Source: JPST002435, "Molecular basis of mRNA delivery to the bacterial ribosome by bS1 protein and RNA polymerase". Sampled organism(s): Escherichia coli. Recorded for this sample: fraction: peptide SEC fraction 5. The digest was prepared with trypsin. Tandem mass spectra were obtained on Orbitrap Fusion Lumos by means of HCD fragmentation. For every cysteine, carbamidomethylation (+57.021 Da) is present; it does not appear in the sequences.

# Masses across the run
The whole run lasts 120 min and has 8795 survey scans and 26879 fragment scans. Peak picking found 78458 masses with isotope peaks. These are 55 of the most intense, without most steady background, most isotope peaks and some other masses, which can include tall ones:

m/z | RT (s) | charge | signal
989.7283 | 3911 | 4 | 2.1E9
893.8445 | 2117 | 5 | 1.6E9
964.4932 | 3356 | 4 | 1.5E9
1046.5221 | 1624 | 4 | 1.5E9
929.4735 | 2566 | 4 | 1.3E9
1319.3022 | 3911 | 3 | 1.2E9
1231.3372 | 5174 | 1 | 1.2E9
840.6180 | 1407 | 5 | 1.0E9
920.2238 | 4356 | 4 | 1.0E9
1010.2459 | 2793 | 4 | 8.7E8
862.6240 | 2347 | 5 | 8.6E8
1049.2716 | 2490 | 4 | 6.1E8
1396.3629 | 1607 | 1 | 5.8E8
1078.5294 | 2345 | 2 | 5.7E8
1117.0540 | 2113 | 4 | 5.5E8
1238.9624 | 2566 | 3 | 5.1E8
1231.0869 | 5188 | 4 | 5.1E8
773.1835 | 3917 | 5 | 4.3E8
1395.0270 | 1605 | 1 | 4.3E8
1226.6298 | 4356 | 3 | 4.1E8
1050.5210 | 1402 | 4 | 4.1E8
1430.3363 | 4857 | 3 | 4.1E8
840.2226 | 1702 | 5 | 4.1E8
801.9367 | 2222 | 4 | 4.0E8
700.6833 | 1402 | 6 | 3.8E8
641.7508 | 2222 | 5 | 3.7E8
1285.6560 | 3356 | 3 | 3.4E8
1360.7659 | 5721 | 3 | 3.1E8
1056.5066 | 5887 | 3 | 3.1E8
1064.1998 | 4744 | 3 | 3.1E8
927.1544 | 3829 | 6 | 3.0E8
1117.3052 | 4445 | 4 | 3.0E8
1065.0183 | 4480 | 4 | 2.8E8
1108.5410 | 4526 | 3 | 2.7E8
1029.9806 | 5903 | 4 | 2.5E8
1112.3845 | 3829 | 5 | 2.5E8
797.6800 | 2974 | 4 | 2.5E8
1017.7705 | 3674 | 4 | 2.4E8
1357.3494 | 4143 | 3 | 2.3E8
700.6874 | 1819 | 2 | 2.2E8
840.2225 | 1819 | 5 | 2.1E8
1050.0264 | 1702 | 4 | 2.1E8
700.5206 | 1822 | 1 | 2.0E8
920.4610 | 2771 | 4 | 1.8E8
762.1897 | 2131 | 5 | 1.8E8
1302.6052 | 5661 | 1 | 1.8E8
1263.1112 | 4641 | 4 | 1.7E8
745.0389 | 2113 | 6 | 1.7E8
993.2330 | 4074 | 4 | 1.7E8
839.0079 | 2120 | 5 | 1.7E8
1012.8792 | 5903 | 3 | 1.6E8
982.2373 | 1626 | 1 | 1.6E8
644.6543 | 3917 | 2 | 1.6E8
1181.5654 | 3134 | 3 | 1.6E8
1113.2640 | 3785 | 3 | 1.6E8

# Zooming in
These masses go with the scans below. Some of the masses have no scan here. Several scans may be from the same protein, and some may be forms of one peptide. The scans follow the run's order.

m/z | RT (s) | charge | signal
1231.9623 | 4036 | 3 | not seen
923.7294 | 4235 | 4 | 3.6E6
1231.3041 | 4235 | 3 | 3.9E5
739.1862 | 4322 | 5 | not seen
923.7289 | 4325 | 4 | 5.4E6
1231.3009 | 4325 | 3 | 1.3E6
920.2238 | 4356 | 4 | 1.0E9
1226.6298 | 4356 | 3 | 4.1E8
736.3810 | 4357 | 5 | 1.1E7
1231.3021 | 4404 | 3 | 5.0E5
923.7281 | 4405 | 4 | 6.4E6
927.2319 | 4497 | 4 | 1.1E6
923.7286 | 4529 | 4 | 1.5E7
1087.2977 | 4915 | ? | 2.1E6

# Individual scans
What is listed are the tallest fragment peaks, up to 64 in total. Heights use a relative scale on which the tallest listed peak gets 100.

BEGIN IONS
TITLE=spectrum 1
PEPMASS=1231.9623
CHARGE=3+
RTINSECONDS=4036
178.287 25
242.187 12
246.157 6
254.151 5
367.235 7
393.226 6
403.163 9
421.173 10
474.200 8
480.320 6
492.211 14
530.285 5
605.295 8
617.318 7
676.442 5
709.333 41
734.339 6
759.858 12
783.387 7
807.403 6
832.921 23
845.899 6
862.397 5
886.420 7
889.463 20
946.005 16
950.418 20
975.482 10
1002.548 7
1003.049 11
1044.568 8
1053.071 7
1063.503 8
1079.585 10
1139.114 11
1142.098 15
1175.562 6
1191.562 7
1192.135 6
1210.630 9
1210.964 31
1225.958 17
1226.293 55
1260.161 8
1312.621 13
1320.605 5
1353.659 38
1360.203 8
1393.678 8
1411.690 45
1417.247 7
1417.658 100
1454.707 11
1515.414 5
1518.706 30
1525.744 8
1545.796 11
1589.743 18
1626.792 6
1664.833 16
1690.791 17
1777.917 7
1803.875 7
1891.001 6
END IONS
Hits:
1. EYQAIEQLAEHVPGVLLLTATPEQLGM[+15.9949]ESHFAR (99%)
Source protein: RNA polymerase-associated protein RapA (rapA, P60241)
Matched peaks: {"y2": 246.16, "internal VPG": 254.15, "internal PGVL": 367.24, "y3": 393.23, "b3-H2O": 403.16, "b3": 421.17, "b4-H2O": 474.20, "internal PGVLL": 480.32, "b4": 492.21, "y4": 530.29, "b5": 605.30, "y5": 617.32, "y12++": 709.33, "b6": 734.34, "y13++": 759.86, "b14++": 783.39, "b15++": 832.92, "y15++": 845.90, "b7": 862.40, "y8-CH4SO": 886.42, "b16++": 889.46, "b17++": 946.01, "y8": 950.42, "b8": 975.48, "b18++": 1002.55, "b18++ M+1": 1003.05, "b19++": 1053.07, "y9": 1063.50, "b20-H2O++": 1079.59, "b21++": 1139.11, "y21++": 1142.10, "b10": 1175.56, "y10": 1191.56, "precursor-CH4SO+++": 1210.63, "precursor-CH4SO+++ M+1": 1210.96, "precursor-H2O+++": 1225.96, "precursor-NH3+++": 1226.29, "y23++": 1260.16, "b11": 1312.62, "y11": 1320.61, "y12-CH4SO": 1353.66, "y25++": 1360.20, "b12-H2O": 1393.68, "b12": 1411.69, "y12": 1417.66, "y13-CH4SO": 1454.71, "y13": 1518.71, "y14-CH4SO": 1525.74, "y14": 1589.74, "y15-CH4SO": 1626.79, "b15": 1664.83, "y15": 1690.79, "b16": 1777.92, "y16": 1803.88, "b17": 1891.00}

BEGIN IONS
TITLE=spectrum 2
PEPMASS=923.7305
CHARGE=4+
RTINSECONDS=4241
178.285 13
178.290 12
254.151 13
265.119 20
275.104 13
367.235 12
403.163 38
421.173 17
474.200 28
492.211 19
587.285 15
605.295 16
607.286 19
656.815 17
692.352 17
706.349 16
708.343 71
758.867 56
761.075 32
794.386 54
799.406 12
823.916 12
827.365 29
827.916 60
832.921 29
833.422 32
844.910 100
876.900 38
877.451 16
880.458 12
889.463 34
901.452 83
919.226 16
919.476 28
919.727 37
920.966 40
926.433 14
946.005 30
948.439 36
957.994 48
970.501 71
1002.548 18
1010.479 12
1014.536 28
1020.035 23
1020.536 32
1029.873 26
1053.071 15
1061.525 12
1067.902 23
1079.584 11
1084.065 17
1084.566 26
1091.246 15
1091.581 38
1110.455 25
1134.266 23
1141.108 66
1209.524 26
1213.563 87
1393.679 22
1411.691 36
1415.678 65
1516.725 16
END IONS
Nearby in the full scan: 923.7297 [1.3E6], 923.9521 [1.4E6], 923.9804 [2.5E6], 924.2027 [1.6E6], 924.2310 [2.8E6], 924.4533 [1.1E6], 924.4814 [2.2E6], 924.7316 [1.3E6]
Hits:
1. EYQAIEQLAEHVPGVLLLTATPEQLGME[+14.0157]SHFAR (35%)
2. something else (65%)
Source protein: RNA polymerase-associated protein RapA (rapA, P60241), if the peptide is right
Matched peaks: {"internal VPG": 254.15, "a2": 265.12, "b2-H2O": 275.10, "internal PGVL": 367.24, "b3-H2O": 403.16, "b3": 421.17, "b4-H2O": 474.20, "b4": 492.21, "b5-H2O": 587.29, "b5": 605.30, "b11++": 656.82, "b12++": 706.35, "y12++": 708.34, "y13++": 758.87, "y21+++": 761.08, "y14++": 794.39, "b15-H2O++": 823.92, "b15++": 832.92, "b15++ M+1": 833.42, "y15++": 844.91, "b16-H2O++": 880.46, "b16++": 889.46, "y16++": 901.45, "precursor-H2O++++": 919.23, "precursor-NH3++++": 919.48, "precursor-NH3++++ M+1": 919.73, "b17++": 946.01, "y8": 948.44, "y17++": 957.99, "b18++": 1002.55, "y18++": 1014.54, "y28+++": 1029.87, "b19++": 1053.07, "y9": 1061.53, "b20-H2O++": 1079.58, "y20-NH3++": 1084.07, "y20-NH3++ M+1": 1084.57, "y30+++": 1091.25, "y30+++ M+1": 1091.58, "y21++": 1141.11, "b12-H2O": 1393.68, "b12": 1411.69, "y12": 1415.68, "y13": 1516.73}

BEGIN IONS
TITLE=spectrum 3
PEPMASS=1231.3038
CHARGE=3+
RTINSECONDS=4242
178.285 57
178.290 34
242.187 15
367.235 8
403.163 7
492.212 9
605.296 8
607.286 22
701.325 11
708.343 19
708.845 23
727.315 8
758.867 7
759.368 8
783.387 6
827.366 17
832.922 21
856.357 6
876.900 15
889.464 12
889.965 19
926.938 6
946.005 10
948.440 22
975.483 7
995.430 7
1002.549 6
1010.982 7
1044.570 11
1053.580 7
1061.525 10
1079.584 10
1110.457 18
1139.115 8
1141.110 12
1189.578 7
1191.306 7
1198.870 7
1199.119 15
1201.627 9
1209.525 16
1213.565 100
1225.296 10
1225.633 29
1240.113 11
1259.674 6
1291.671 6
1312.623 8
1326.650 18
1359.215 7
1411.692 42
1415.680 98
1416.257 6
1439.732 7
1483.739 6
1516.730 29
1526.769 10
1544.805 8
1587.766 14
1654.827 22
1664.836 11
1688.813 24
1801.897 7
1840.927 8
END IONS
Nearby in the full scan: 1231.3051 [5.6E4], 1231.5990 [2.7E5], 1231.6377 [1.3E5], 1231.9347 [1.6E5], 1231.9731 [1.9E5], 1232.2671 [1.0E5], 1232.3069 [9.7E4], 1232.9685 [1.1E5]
Compared with scan 1, the neutral mass is about 1.98 Da lighter. Shared peaks include that scan's b12, b14++, b15, b15++, b16++, b17++, b18++ and b21++. Shifted by that mass, divided by the ion's charge: that scan's y8 to 948.44, y9 to 1061.53, y10 to 1189.58, y12 to 1415.68, y12++ to 708.34.
Hits:
1. EYQAIEQLAEHVPGVLLLTATPEQLGME[+14.0157]SHFAR (85%)
2. something else (15%)
Source protein: RNA polymerase-associated protein RapA (rapA, P60241)
Matched peaks: {"internal PGVL": 367.24, "b3-H2O": 403.16, "b4": 492.21, "b5": 605.30, "y12++": 708.34, "y12++ M+1": 708.85, "y13++": 758.87, "y13++ M+1": 759.37, "b14++": 783.39, "b15++": 832.92, "b16++": 889.46, "b16++ M+1": 889.97, "b17++": 946.01, "y8": 948.44, "b8": 975.48, "b18++": 1002.55, "y9": 1061.53, "b20-H2O++": 1079.58, "b21++": 1139.12, "y21++": 1141.11, "y10": 1189.58, "precursor-H2O+++": 1225.30, "precursor-NH3+++": 1225.63, "b11": 1312.62, "y25++": 1359.22, "b12": 1411.69, "y12": 1415.68, "y13": 1516.73, "y14": 1587.77, "b15": 1664.84, "y15": 1688.81, "y16": 1801.90}

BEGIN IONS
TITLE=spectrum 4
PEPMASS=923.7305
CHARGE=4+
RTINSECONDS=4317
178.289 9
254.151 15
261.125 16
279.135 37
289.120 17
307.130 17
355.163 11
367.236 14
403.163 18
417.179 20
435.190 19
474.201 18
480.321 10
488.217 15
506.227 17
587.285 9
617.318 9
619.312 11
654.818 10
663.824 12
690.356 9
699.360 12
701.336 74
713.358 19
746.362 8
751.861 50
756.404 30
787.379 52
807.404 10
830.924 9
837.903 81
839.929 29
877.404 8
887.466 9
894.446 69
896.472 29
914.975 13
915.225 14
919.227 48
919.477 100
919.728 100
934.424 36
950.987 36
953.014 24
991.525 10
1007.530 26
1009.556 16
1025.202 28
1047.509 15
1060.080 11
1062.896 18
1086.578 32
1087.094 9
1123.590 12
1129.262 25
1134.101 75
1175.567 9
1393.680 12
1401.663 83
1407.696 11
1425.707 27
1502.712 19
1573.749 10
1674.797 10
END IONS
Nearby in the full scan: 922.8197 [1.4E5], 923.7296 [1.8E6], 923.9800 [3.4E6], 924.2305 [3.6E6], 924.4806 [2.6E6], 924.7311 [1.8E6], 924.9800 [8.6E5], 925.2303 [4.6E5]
Hits:
1. E[+14.0157]YQAIEQLAEHVPGVLLLTATPEQLGMESHFAR (85%)
2. something else (15%)
Source protein: RNA polymerase-associated protein RapA (rapA, P60241)
Matched peaks: {"internal VPG": 254.15, "a2": 279.14, "b2-H2O": 289.12, "b2": 307.13, "internal PEQ": 355.16, "internal PGVL": 367.24, "b3-H2O": 417.18, "b3": 435.19, "internal PGVLL": 480.32, "b4-H2O": 488.22, "b4": 506.23, "y5": 617.32, "b5": 619.31, "b11-H2O++": 654.82, "b11++": 663.82, "y12++": 701.34, "b12++": 713.36, "y6": 746.36, "y13++": 751.86, "y21+++": 756.40, "y14++": 787.38, "b15-H2O++": 830.92, "y15++": 837.90, "b15++": 839.93, "y7": 877.40, "b16-H2O++": 887.47, "y16++": 894.45, "b16++": 896.47, "precursor-H2O++++": 919.23, "precursor-NH3++++": 919.48, "precursor-NH3++++ M+1": 919.73, "y8": 934.42, "y17++": 950.99, "b17++": 953.01, "y18++": 1007.53, "b18++": 1009.56, "y28+++": 1025.20, "y9": 1047.51, "b19++": 1060.08, "y29+++": 1062.90, "y30+++": 1086.58, "b20-NH3++": 1087.09, "y31+++": 1129.26, "y21++": 1134.10, "y10": 1175.57, "y12": 1401.66, "b12-H2O": 1407.70, "b12": 1425.71, "y13": 1502.71, "y14": 1573.75, "y15": 1674.80}

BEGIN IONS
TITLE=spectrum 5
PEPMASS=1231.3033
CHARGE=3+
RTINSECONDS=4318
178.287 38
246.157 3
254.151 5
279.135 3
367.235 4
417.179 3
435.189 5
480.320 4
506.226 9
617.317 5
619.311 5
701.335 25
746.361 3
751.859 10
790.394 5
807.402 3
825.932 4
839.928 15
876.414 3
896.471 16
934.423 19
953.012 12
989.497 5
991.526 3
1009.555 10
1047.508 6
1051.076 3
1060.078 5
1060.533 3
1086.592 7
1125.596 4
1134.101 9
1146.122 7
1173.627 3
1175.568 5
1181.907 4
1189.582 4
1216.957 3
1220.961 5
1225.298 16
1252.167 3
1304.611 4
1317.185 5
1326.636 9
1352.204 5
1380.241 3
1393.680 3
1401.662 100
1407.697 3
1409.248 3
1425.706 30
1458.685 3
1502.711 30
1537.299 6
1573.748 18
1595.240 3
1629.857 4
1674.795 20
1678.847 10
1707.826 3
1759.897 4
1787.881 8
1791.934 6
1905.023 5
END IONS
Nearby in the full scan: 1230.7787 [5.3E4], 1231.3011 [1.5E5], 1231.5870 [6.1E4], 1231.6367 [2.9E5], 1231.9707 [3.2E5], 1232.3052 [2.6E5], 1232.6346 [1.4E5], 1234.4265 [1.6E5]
Same neutral mass as scan 4, in a different charge state and at about the same time. Shared peaks include scan 4's y10, y12, y12++, y13, y13++, y14, y15 and y21++.
Hits:
1. E[+14.0157]YQAIEQLAEHVPGVLLLTATPEQLGMESHFAR (85%)
2. something else (15%)
Source protein: RNA polymerase-associated protein RapA (rapA, P60241)
Matched peaks: {"y2": 246.16, "internal VPG": 254.15, "a2": 279.14, "internal PGVL": 367.24, "b3-H2O": 417.18, "b3": 435.19, "internal PGVLL": 480.32, "b4": 506.23, "y5": 617.32, "b5": 619.31, "y12++": 701.34, "y6": 746.36, "y13++": 751.86, "b14++": 790.39, "b15++": 839.93, "b7": 876.41, "b16++": 896.47, "y8": 934.42, "b17++": 953.01, "b8": 989.50, "b18++": 1009.56, "y9": 1047.51, "b19-H2O++": 1051.08, "b19++": 1060.08, "b9": 1060.53, "b20-H2O++": 1086.59, "y21-NH3++": 1125.60, "y21++": 1134.10, "b21++": 1146.12, "y10": 1175.57, "b10": 1189.58, "precursor-H2O+++": 1225.30, "y23++": 1252.17, "y11": 1304.61, "b11": 1326.64, "y25++": 1352.20, "y12": 1401.66, "b12-H2O": 1407.70, "b12": 1425.71, "y13": 1502.71, "y28++": 1537.30, "y14": 1573.75, "y15": 1674.80, "b15": 1678.85, "y16": 1787.88, "b16": 1791.93, "b17": 1905.02}

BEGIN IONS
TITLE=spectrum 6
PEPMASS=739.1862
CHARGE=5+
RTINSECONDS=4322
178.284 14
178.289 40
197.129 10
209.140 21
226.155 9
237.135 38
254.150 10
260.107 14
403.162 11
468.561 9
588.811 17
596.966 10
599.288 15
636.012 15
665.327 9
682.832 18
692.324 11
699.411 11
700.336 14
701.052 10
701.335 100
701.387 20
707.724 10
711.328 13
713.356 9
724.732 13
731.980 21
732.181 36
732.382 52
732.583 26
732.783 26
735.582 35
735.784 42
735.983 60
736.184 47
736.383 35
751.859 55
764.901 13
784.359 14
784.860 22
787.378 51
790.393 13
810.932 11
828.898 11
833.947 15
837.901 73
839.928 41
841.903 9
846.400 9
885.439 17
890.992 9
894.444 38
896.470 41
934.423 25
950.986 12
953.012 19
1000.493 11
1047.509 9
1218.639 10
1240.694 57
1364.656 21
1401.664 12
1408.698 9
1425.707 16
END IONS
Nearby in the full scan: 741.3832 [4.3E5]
Hits:
1. EYQAIE[+14.0157]QLAEHVPGVLLLTATPEQLGMESHFAR (15%)
2. EYQAIEQLAE[+14.0157]HVPGVLLLTATPEQLGMESHFAR (15%)
3. something else (70%)
These differ only in where the modification sits.
Source protein: RNA polymerase-associated protein RapA (rapA, P60241), if the peptide is right
Matched peaks, assuming the first: {"internal VP": 197.13, "internal HV-CO": 209.14, "internal HV": 237.14, "internal VPG": 254.15, "b3-H2O": 403.16, "y12-H2O++": 692.32, "y12++": 701.34, "b12++": 713.36, "precursor-H2O^5": 735.58, "precursor-NH3^5": 735.78, "precursor-NH3^5 M+1": 735.98, "precursor-NH3^5 M+2": 736.18, "precursor-NH3^5 M+3": 736.38, "y13++": 751.86, "y14++": 787.38, "b14++": 790.39, "y15-H2O++": 828.90, "y15++": 837.90, "b15++": 839.93, "y16-H2O++": 885.44, "y16++": 894.44, "b16++": 896.47, "y8": 934.42, "y17++": 950.99, "b17++": 953.01, "y9": 1047.51, "y12": 1401.66, "b12": 1425.71}

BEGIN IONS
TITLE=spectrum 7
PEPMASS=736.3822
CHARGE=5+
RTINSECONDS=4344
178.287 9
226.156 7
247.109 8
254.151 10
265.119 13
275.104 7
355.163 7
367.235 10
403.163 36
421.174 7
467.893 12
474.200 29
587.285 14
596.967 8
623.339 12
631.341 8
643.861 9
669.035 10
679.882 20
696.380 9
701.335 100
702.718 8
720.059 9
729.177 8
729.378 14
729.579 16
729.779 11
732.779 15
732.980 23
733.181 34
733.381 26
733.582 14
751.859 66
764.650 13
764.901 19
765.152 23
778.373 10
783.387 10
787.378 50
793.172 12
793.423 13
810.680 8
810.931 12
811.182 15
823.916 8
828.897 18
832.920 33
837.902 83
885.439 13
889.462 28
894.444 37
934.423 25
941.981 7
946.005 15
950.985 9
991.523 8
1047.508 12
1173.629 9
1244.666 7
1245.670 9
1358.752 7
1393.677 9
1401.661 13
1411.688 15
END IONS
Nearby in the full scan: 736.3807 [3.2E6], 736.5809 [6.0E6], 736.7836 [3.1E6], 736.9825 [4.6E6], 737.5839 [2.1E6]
Against scan 5, the neutral mass is about 14.01 Da lighter. Recurring here: scan 5's y8, y9, y12, y12++ and y13++. Shifted by that mass, divided by the ion's charge: that scan's b3 to 421.17, b12 to 1411.69, b14++ to 783.39, b15++ to 832.92, b16++ to 889.46.
Hits:
1. EYQAIEQLAEHVPGVLLLTATPEQLGMESHFAR (90%)
Source protein: RNA polymerase-associated protein RapA (rapA, P60241)
Matched peaks: {"internal VPG": 254.15, "a2": 265.12, "b2-H2O": 275.10, "internal PEQ": 355.16, "internal PGVL": 367.24, "b3-H2O": 403.16, "b3": 421.17, "y12+++": 467.89, "b4-H2O": 474.20, "b5-H2O": 587.29, "y12++": 701.34, "precursor-H2O^5": 732.78, "precursor-NH3^5": 732.98, "precursor-NH3^5 M+1": 733.18, "precursor-NH3^5 M+2": 733.38, "precursor-NH3^5 M+3": 733.58, "y13++": 751.86, "y14-H2O++": 778.37, "b14++": 783.39, "y14++": 787.38, "b15-H2O++": 823.92, "y15-H2O++": 828.90, "b15++": 832.92, "y15++": 837.90, "y16-H2O++": 885.44, "b16++": 889.46, "y16++": 894.44, "y8": 934.42, "y17-H2O++": 941.98, "b17++": 946.01, "y17++": 950.99, "y9": 1047.51, "b12-H2O": 1393.68, "y12": 1401.66, "b12": 1411.69}

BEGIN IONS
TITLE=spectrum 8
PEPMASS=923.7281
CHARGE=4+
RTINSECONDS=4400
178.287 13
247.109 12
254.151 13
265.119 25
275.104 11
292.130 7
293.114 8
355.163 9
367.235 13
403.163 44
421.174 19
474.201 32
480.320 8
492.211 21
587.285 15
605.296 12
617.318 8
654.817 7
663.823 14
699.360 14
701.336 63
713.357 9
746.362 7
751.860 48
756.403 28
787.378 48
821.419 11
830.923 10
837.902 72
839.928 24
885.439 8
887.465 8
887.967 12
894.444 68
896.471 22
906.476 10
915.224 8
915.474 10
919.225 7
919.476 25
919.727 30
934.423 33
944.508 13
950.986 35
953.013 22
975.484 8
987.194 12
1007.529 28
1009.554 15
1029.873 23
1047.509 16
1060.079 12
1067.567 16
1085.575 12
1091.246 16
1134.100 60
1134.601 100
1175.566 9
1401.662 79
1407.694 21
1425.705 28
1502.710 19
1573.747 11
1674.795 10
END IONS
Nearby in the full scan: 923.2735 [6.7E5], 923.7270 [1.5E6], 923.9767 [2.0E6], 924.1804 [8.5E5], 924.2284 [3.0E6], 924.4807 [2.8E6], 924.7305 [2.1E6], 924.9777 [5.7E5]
The same neutral mass as scan 5, at another charge. A modification may sit on another residue here, which would move the fragments between the two sites. Shared peaks include scan 5's y10, y12, y12++, y13, y13++, y14, y15 and y21++.
Hits:
1. EYQAIEQLAE[+14.0157]HVPGVLLLTATPEQLGMESHFAR (75%)
2. EYQAIE[+14.0157]QLAEHVPGVLLLTATPEQLGMESHFAR (10%)
3. something else (15%)
These differ only in where the modification sits.
Source protein: RNA polymerase-associated protein RapA (rapA, P60241)
Matched peaks, assuming the first: {"internal VPG": 254.15, "a2": 265.12, "b2-H2O": 275.10, "internal YQ": 292.13, "b2": 293.11, "internal PEQ": 355.16, "internal PGVL": 367.24, "b3-H2O": 403.16, "b3": 421.17, "b4-H2O": 474.20, "internal PGVLL": 480.32, "b4": 492.21, "b5-H2O": 587.29, "b5": 605.30, "y5": 617.32, "b11-H2O++": 654.82, "b11++": 663.82, "y12++": 701.34, "b12++": 713.36, "y6": 746.36, "y13++": 751.86, "y21+++": 756.40, "y14++": 787.38, "b15-H2O++": 830.92, "y15++": 837.90, "b15++": 839.93, "y16-H2O++": 885.44, "b16-H2O++": 887.47, "b16-H2O++ M+1": 887.97, "y16++": 894.44, "b16++": 896.47, "y25+++": 906.48, "precursor-H2O++++": 919.23, "precursor-NH3++++": 919.48, "precursor-NH3++++ M+1": 919.73, "y8": 934.42, "b17-NH3++": 944.51, "y17++": 950.99, "b17++": 953.01, "b8": 975.48, "y18++": 1007.53, "b18++": 1009.55, "y28+++": 1029.87, "y9": 1047.51, "b19++": 1060.08, "y29+++": 1067.57, "y20++": 1085.58, "y30+++": 1091.25, "y21++": 1134.10, "y21++ M+1": 1134.60, "y10": 1175.57, "y12": 1401.66, "b12-H2O": 1407.69, "b12": 1425.71, "y13": 1502.71, "y14": 1573.75, "y15": 1674.80}

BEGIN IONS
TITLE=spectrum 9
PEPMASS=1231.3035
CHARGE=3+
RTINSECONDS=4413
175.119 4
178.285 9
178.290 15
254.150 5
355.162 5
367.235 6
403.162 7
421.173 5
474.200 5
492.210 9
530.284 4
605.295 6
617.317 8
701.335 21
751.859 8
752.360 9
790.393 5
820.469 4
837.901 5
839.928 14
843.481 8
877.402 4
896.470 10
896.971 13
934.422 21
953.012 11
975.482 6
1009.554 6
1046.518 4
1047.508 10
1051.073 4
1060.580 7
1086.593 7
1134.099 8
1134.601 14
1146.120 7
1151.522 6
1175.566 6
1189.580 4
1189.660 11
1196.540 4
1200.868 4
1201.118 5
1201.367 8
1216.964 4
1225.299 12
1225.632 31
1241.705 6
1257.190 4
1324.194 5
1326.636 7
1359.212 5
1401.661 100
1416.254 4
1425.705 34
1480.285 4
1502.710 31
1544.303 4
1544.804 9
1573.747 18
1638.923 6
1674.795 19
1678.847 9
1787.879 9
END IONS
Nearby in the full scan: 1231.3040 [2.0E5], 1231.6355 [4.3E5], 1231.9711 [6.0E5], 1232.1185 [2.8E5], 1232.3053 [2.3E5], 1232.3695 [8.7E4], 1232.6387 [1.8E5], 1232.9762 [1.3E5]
The same precursor as scan 5, but 2 min later. A modification may sit on another residue here, which would move the fragments between the two sites. Recurring here: that scan's y12, y12++, y13, y13++, y14, y15, y16 and y21++.
Hits:
1. EYQAIEQLAE[+14.0157]HVPGVLLLTATPEQLGMESHFAR (90%)
Source protein: RNA polymerase-associated protein RapA (rapA, P60241)
Matched peaks: {"y1": 175.12, "internal VPG": 254.15, "internal PEQ": 355.16, "internal PGVL": 367.24, "b3-H2O": 403.16, "b3": 421.17, "b4-H2O": 474.20, "b4": 492.21, "y4": 530.28, "b5": 605.30, "y5": 617.32, "y12++": 701.34, "y13++": 751.86, "y13++ M+1": 752.36, "b14++": 790.39, "y15++": 837.90, "b15++": 839.93, "y7": 877.40, "b16++": 896.47, "b16++ M+1": 896.97, "y8": 934.42, "b17++": 953.01, "b8": 975.48, "b18++": 1009.55, "b9": 1046.52, "y9": 1047.51, "b19-H2O++": 1051.07, "b20-H2O++": 1086.59, "y21++": 1134.10, "y21++ M+1": 1134.60, "b21++": 1146.12, "y10": 1175.57, "b10": 1189.58, "precursor-H2O+++": 1225.30, "precursor-NH3+++": 1225.63, "b11": 1326.64, "y25++": 1359.21, "y12": 1401.66, "b12": 1425.71, "y13": 1502.71, "y28++": 1544.30, "y28++ M+1": 1544.80, "y14": 1573.75, "y15": 1674.80, "b15": 1678.85, "y16": 1787.88}

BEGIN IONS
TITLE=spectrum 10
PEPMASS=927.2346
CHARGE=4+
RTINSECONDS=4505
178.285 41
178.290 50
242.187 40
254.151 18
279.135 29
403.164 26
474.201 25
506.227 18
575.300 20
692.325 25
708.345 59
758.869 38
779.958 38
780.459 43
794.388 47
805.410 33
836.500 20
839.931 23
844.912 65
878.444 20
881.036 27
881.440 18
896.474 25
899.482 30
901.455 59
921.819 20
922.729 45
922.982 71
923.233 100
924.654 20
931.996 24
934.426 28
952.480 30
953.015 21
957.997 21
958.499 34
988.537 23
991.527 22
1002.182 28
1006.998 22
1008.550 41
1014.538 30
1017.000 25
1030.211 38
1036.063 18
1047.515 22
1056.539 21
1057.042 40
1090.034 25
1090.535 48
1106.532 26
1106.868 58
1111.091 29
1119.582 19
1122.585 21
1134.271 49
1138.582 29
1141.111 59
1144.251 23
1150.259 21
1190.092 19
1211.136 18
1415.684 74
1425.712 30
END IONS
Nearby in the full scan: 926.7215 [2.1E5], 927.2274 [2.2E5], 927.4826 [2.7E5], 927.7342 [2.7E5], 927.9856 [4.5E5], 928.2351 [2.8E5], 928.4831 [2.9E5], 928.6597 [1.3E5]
Hits:
1. EYQAIE[+14.0157]QLAEHVPGVLLLTATPE[+14.0157]QLGMESHFAR (20%)
2. EYQAIEQLAE[+14.0157]HVPGVLLLTATPE[+14.0157]QLGMESHFAR (20%)
3. something else (60%)
These differ only in where the modification sits.
Source protein: RNA polymerase-associated protein RapA (rapA, P60241), if the peptide is right
Matched peaks, assuming the first: {"internal VPG": 254.15, "b3-H2O": 403.16, "b4-H2O": 474.20, "y12++": 708.35, "y13++": 758.87, "y14++": 794.39, "b15++": 839.93, "y15++": 844.91, "b16++": 896.47, "y16++": 901.46, "precursor-H2O++++": 922.73, "precursor-NH3++++": 922.98, "precursor-NH3++++ M+1": 923.23, "y8": 934.43, "b17++": 953.02, "y17++": 958.00, "y17++ M+1": 958.50, "y18++": 1014.54, "y9": 1047.52, "y21++": 1141.11, "y12": 1415.68, "b12": 1425.71}

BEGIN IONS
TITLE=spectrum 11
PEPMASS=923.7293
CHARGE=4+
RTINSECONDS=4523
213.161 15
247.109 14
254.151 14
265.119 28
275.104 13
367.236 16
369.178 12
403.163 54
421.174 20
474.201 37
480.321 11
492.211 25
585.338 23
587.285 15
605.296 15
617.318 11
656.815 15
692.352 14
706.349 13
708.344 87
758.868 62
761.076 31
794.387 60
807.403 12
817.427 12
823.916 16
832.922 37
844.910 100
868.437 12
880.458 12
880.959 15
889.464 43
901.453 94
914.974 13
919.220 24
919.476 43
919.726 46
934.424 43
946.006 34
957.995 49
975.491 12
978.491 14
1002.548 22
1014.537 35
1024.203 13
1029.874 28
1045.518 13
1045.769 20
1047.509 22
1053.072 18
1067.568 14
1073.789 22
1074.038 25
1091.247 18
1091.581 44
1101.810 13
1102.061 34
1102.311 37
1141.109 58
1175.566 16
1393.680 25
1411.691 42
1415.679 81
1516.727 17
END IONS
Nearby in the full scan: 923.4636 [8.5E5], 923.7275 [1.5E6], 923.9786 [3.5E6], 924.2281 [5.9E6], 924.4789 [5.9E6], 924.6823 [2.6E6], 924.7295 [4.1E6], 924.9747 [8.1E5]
The same neutral mass as scan 5, at another charge, but 3 min later. A modification may sit on another residue here, which would move the fragments between the two sites. Recurring here: scan 5's y5, y8 and y9.
Hits:
1. EYQAIEQLAEHVPGVLLLTATPE[+14.0157]QLGMESHFAR (85%)
2. something else (15%)
Source protein: RNA polymerase-associated protein RapA (rapA, P60241)
Matched peaks: {"internal VL": 213.16, "internal VPG": 254.15, "a2": 265.12, "b2-H2O": 275.10, "internal PGVL": 367.24, "internal PE[+14.0157]Q": 369.18, "b3-H2O": 403.16, "b3": 421.17, "b4-H2O": 474.20, "internal PGVLL": 480.32, "b4": 492.21, "b5-H2O": 587.29, "b5": 605.30, "y5": 617.32, "b11++": 656.82, "b12++": 706.35, "y12++": 708.34, "y13++": 758.87, "y21+++": 761.08, "y14++": 794.39, "b15-H2O++": 823.92, "b15++": 832.92, "y15++": 844.91, "b16-H2O++": 880.46, "b16-H2O++ M+1": 880.96, "b16++": 889.46, "y16++": 901.45, "precursor-H2O++++": 919.22, "precursor-NH3++++": 919.48, "precursor-NH3++++ M+1": 919.73, "y8": 934.42, "b17++": 946.01, "y17++": 958.00, "b8": 975.49, "b18++": 1002.55, "y18++": 1014.54, "y28+++": 1029.87, "y9": 1047.51, "b19++": 1053.07, "y29+++": 1067.57, "y30+++": 1091.25, "y30+++ M+1": 1091.58, "y21++": 1141.11, "b10": 1175.57, "b12-H2O": 1393.68, "b12": 1411.69, "y12": 1415.68, "y13": 1516.73}

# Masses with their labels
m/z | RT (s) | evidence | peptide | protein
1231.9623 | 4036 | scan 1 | EYQAIEQLAEHVPGVLLLTATPEQLGM[+15.9949]ESHFAR | rapA
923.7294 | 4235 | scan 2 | EYQAIEQLAEHVPGVLLLTATPEQLGME[+14.0157]SHFAR (only a guess) | rapA, if the peptide is right
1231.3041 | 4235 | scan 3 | EYQAIEQLAEHVPGVLLLTATPEQLGME[+14.0157]SHFAR | rapA
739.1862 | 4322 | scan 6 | EYQAIE[+14.0157]QLAEHVPGVLLLTATPEQLGMESHFAR (only a guess) | rapA, if the peptide is right
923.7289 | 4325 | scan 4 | E[+14.0157]YQAIEQLAEHVPGVLLLTATPEQLGMESHFAR | rapA
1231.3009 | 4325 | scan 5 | E[+14.0157]YQAIEQLAEHVPGVLLLTATPEQLGMESHFAR | rapA
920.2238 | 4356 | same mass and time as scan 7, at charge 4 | EYQAIEQLAEHVPGVLLLTATPEQLGMESHFAR | rapA
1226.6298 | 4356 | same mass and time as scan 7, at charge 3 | EYQAIEQLAEHVPGVLLLTATPEQLGMESHFAR | rapA
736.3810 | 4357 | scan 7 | EYQAIEQLAEHVPGVLLLTATPEQLGMESHFAR | rapA
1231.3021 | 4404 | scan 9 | EYQAIEQLAE[+14.0157]HVPGVLLLTATPEQLGMESHFAR | rapA
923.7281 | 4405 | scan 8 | EYQAIEQLAE[+14.0157]HVPGVLLLTATPEQLGMESHFAR (site uncertain) | rapA
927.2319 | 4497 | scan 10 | EYQAIE[+14.0157]QLAEHVPGVLLLTATPE[+14.0157]QLGMESHFAR (only a guess) | rapA, if the peptide is right
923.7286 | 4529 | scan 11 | EYQAIEQLAEHVPGVLLLTATPE[+14.0157]QLGMESHFAR | rapA
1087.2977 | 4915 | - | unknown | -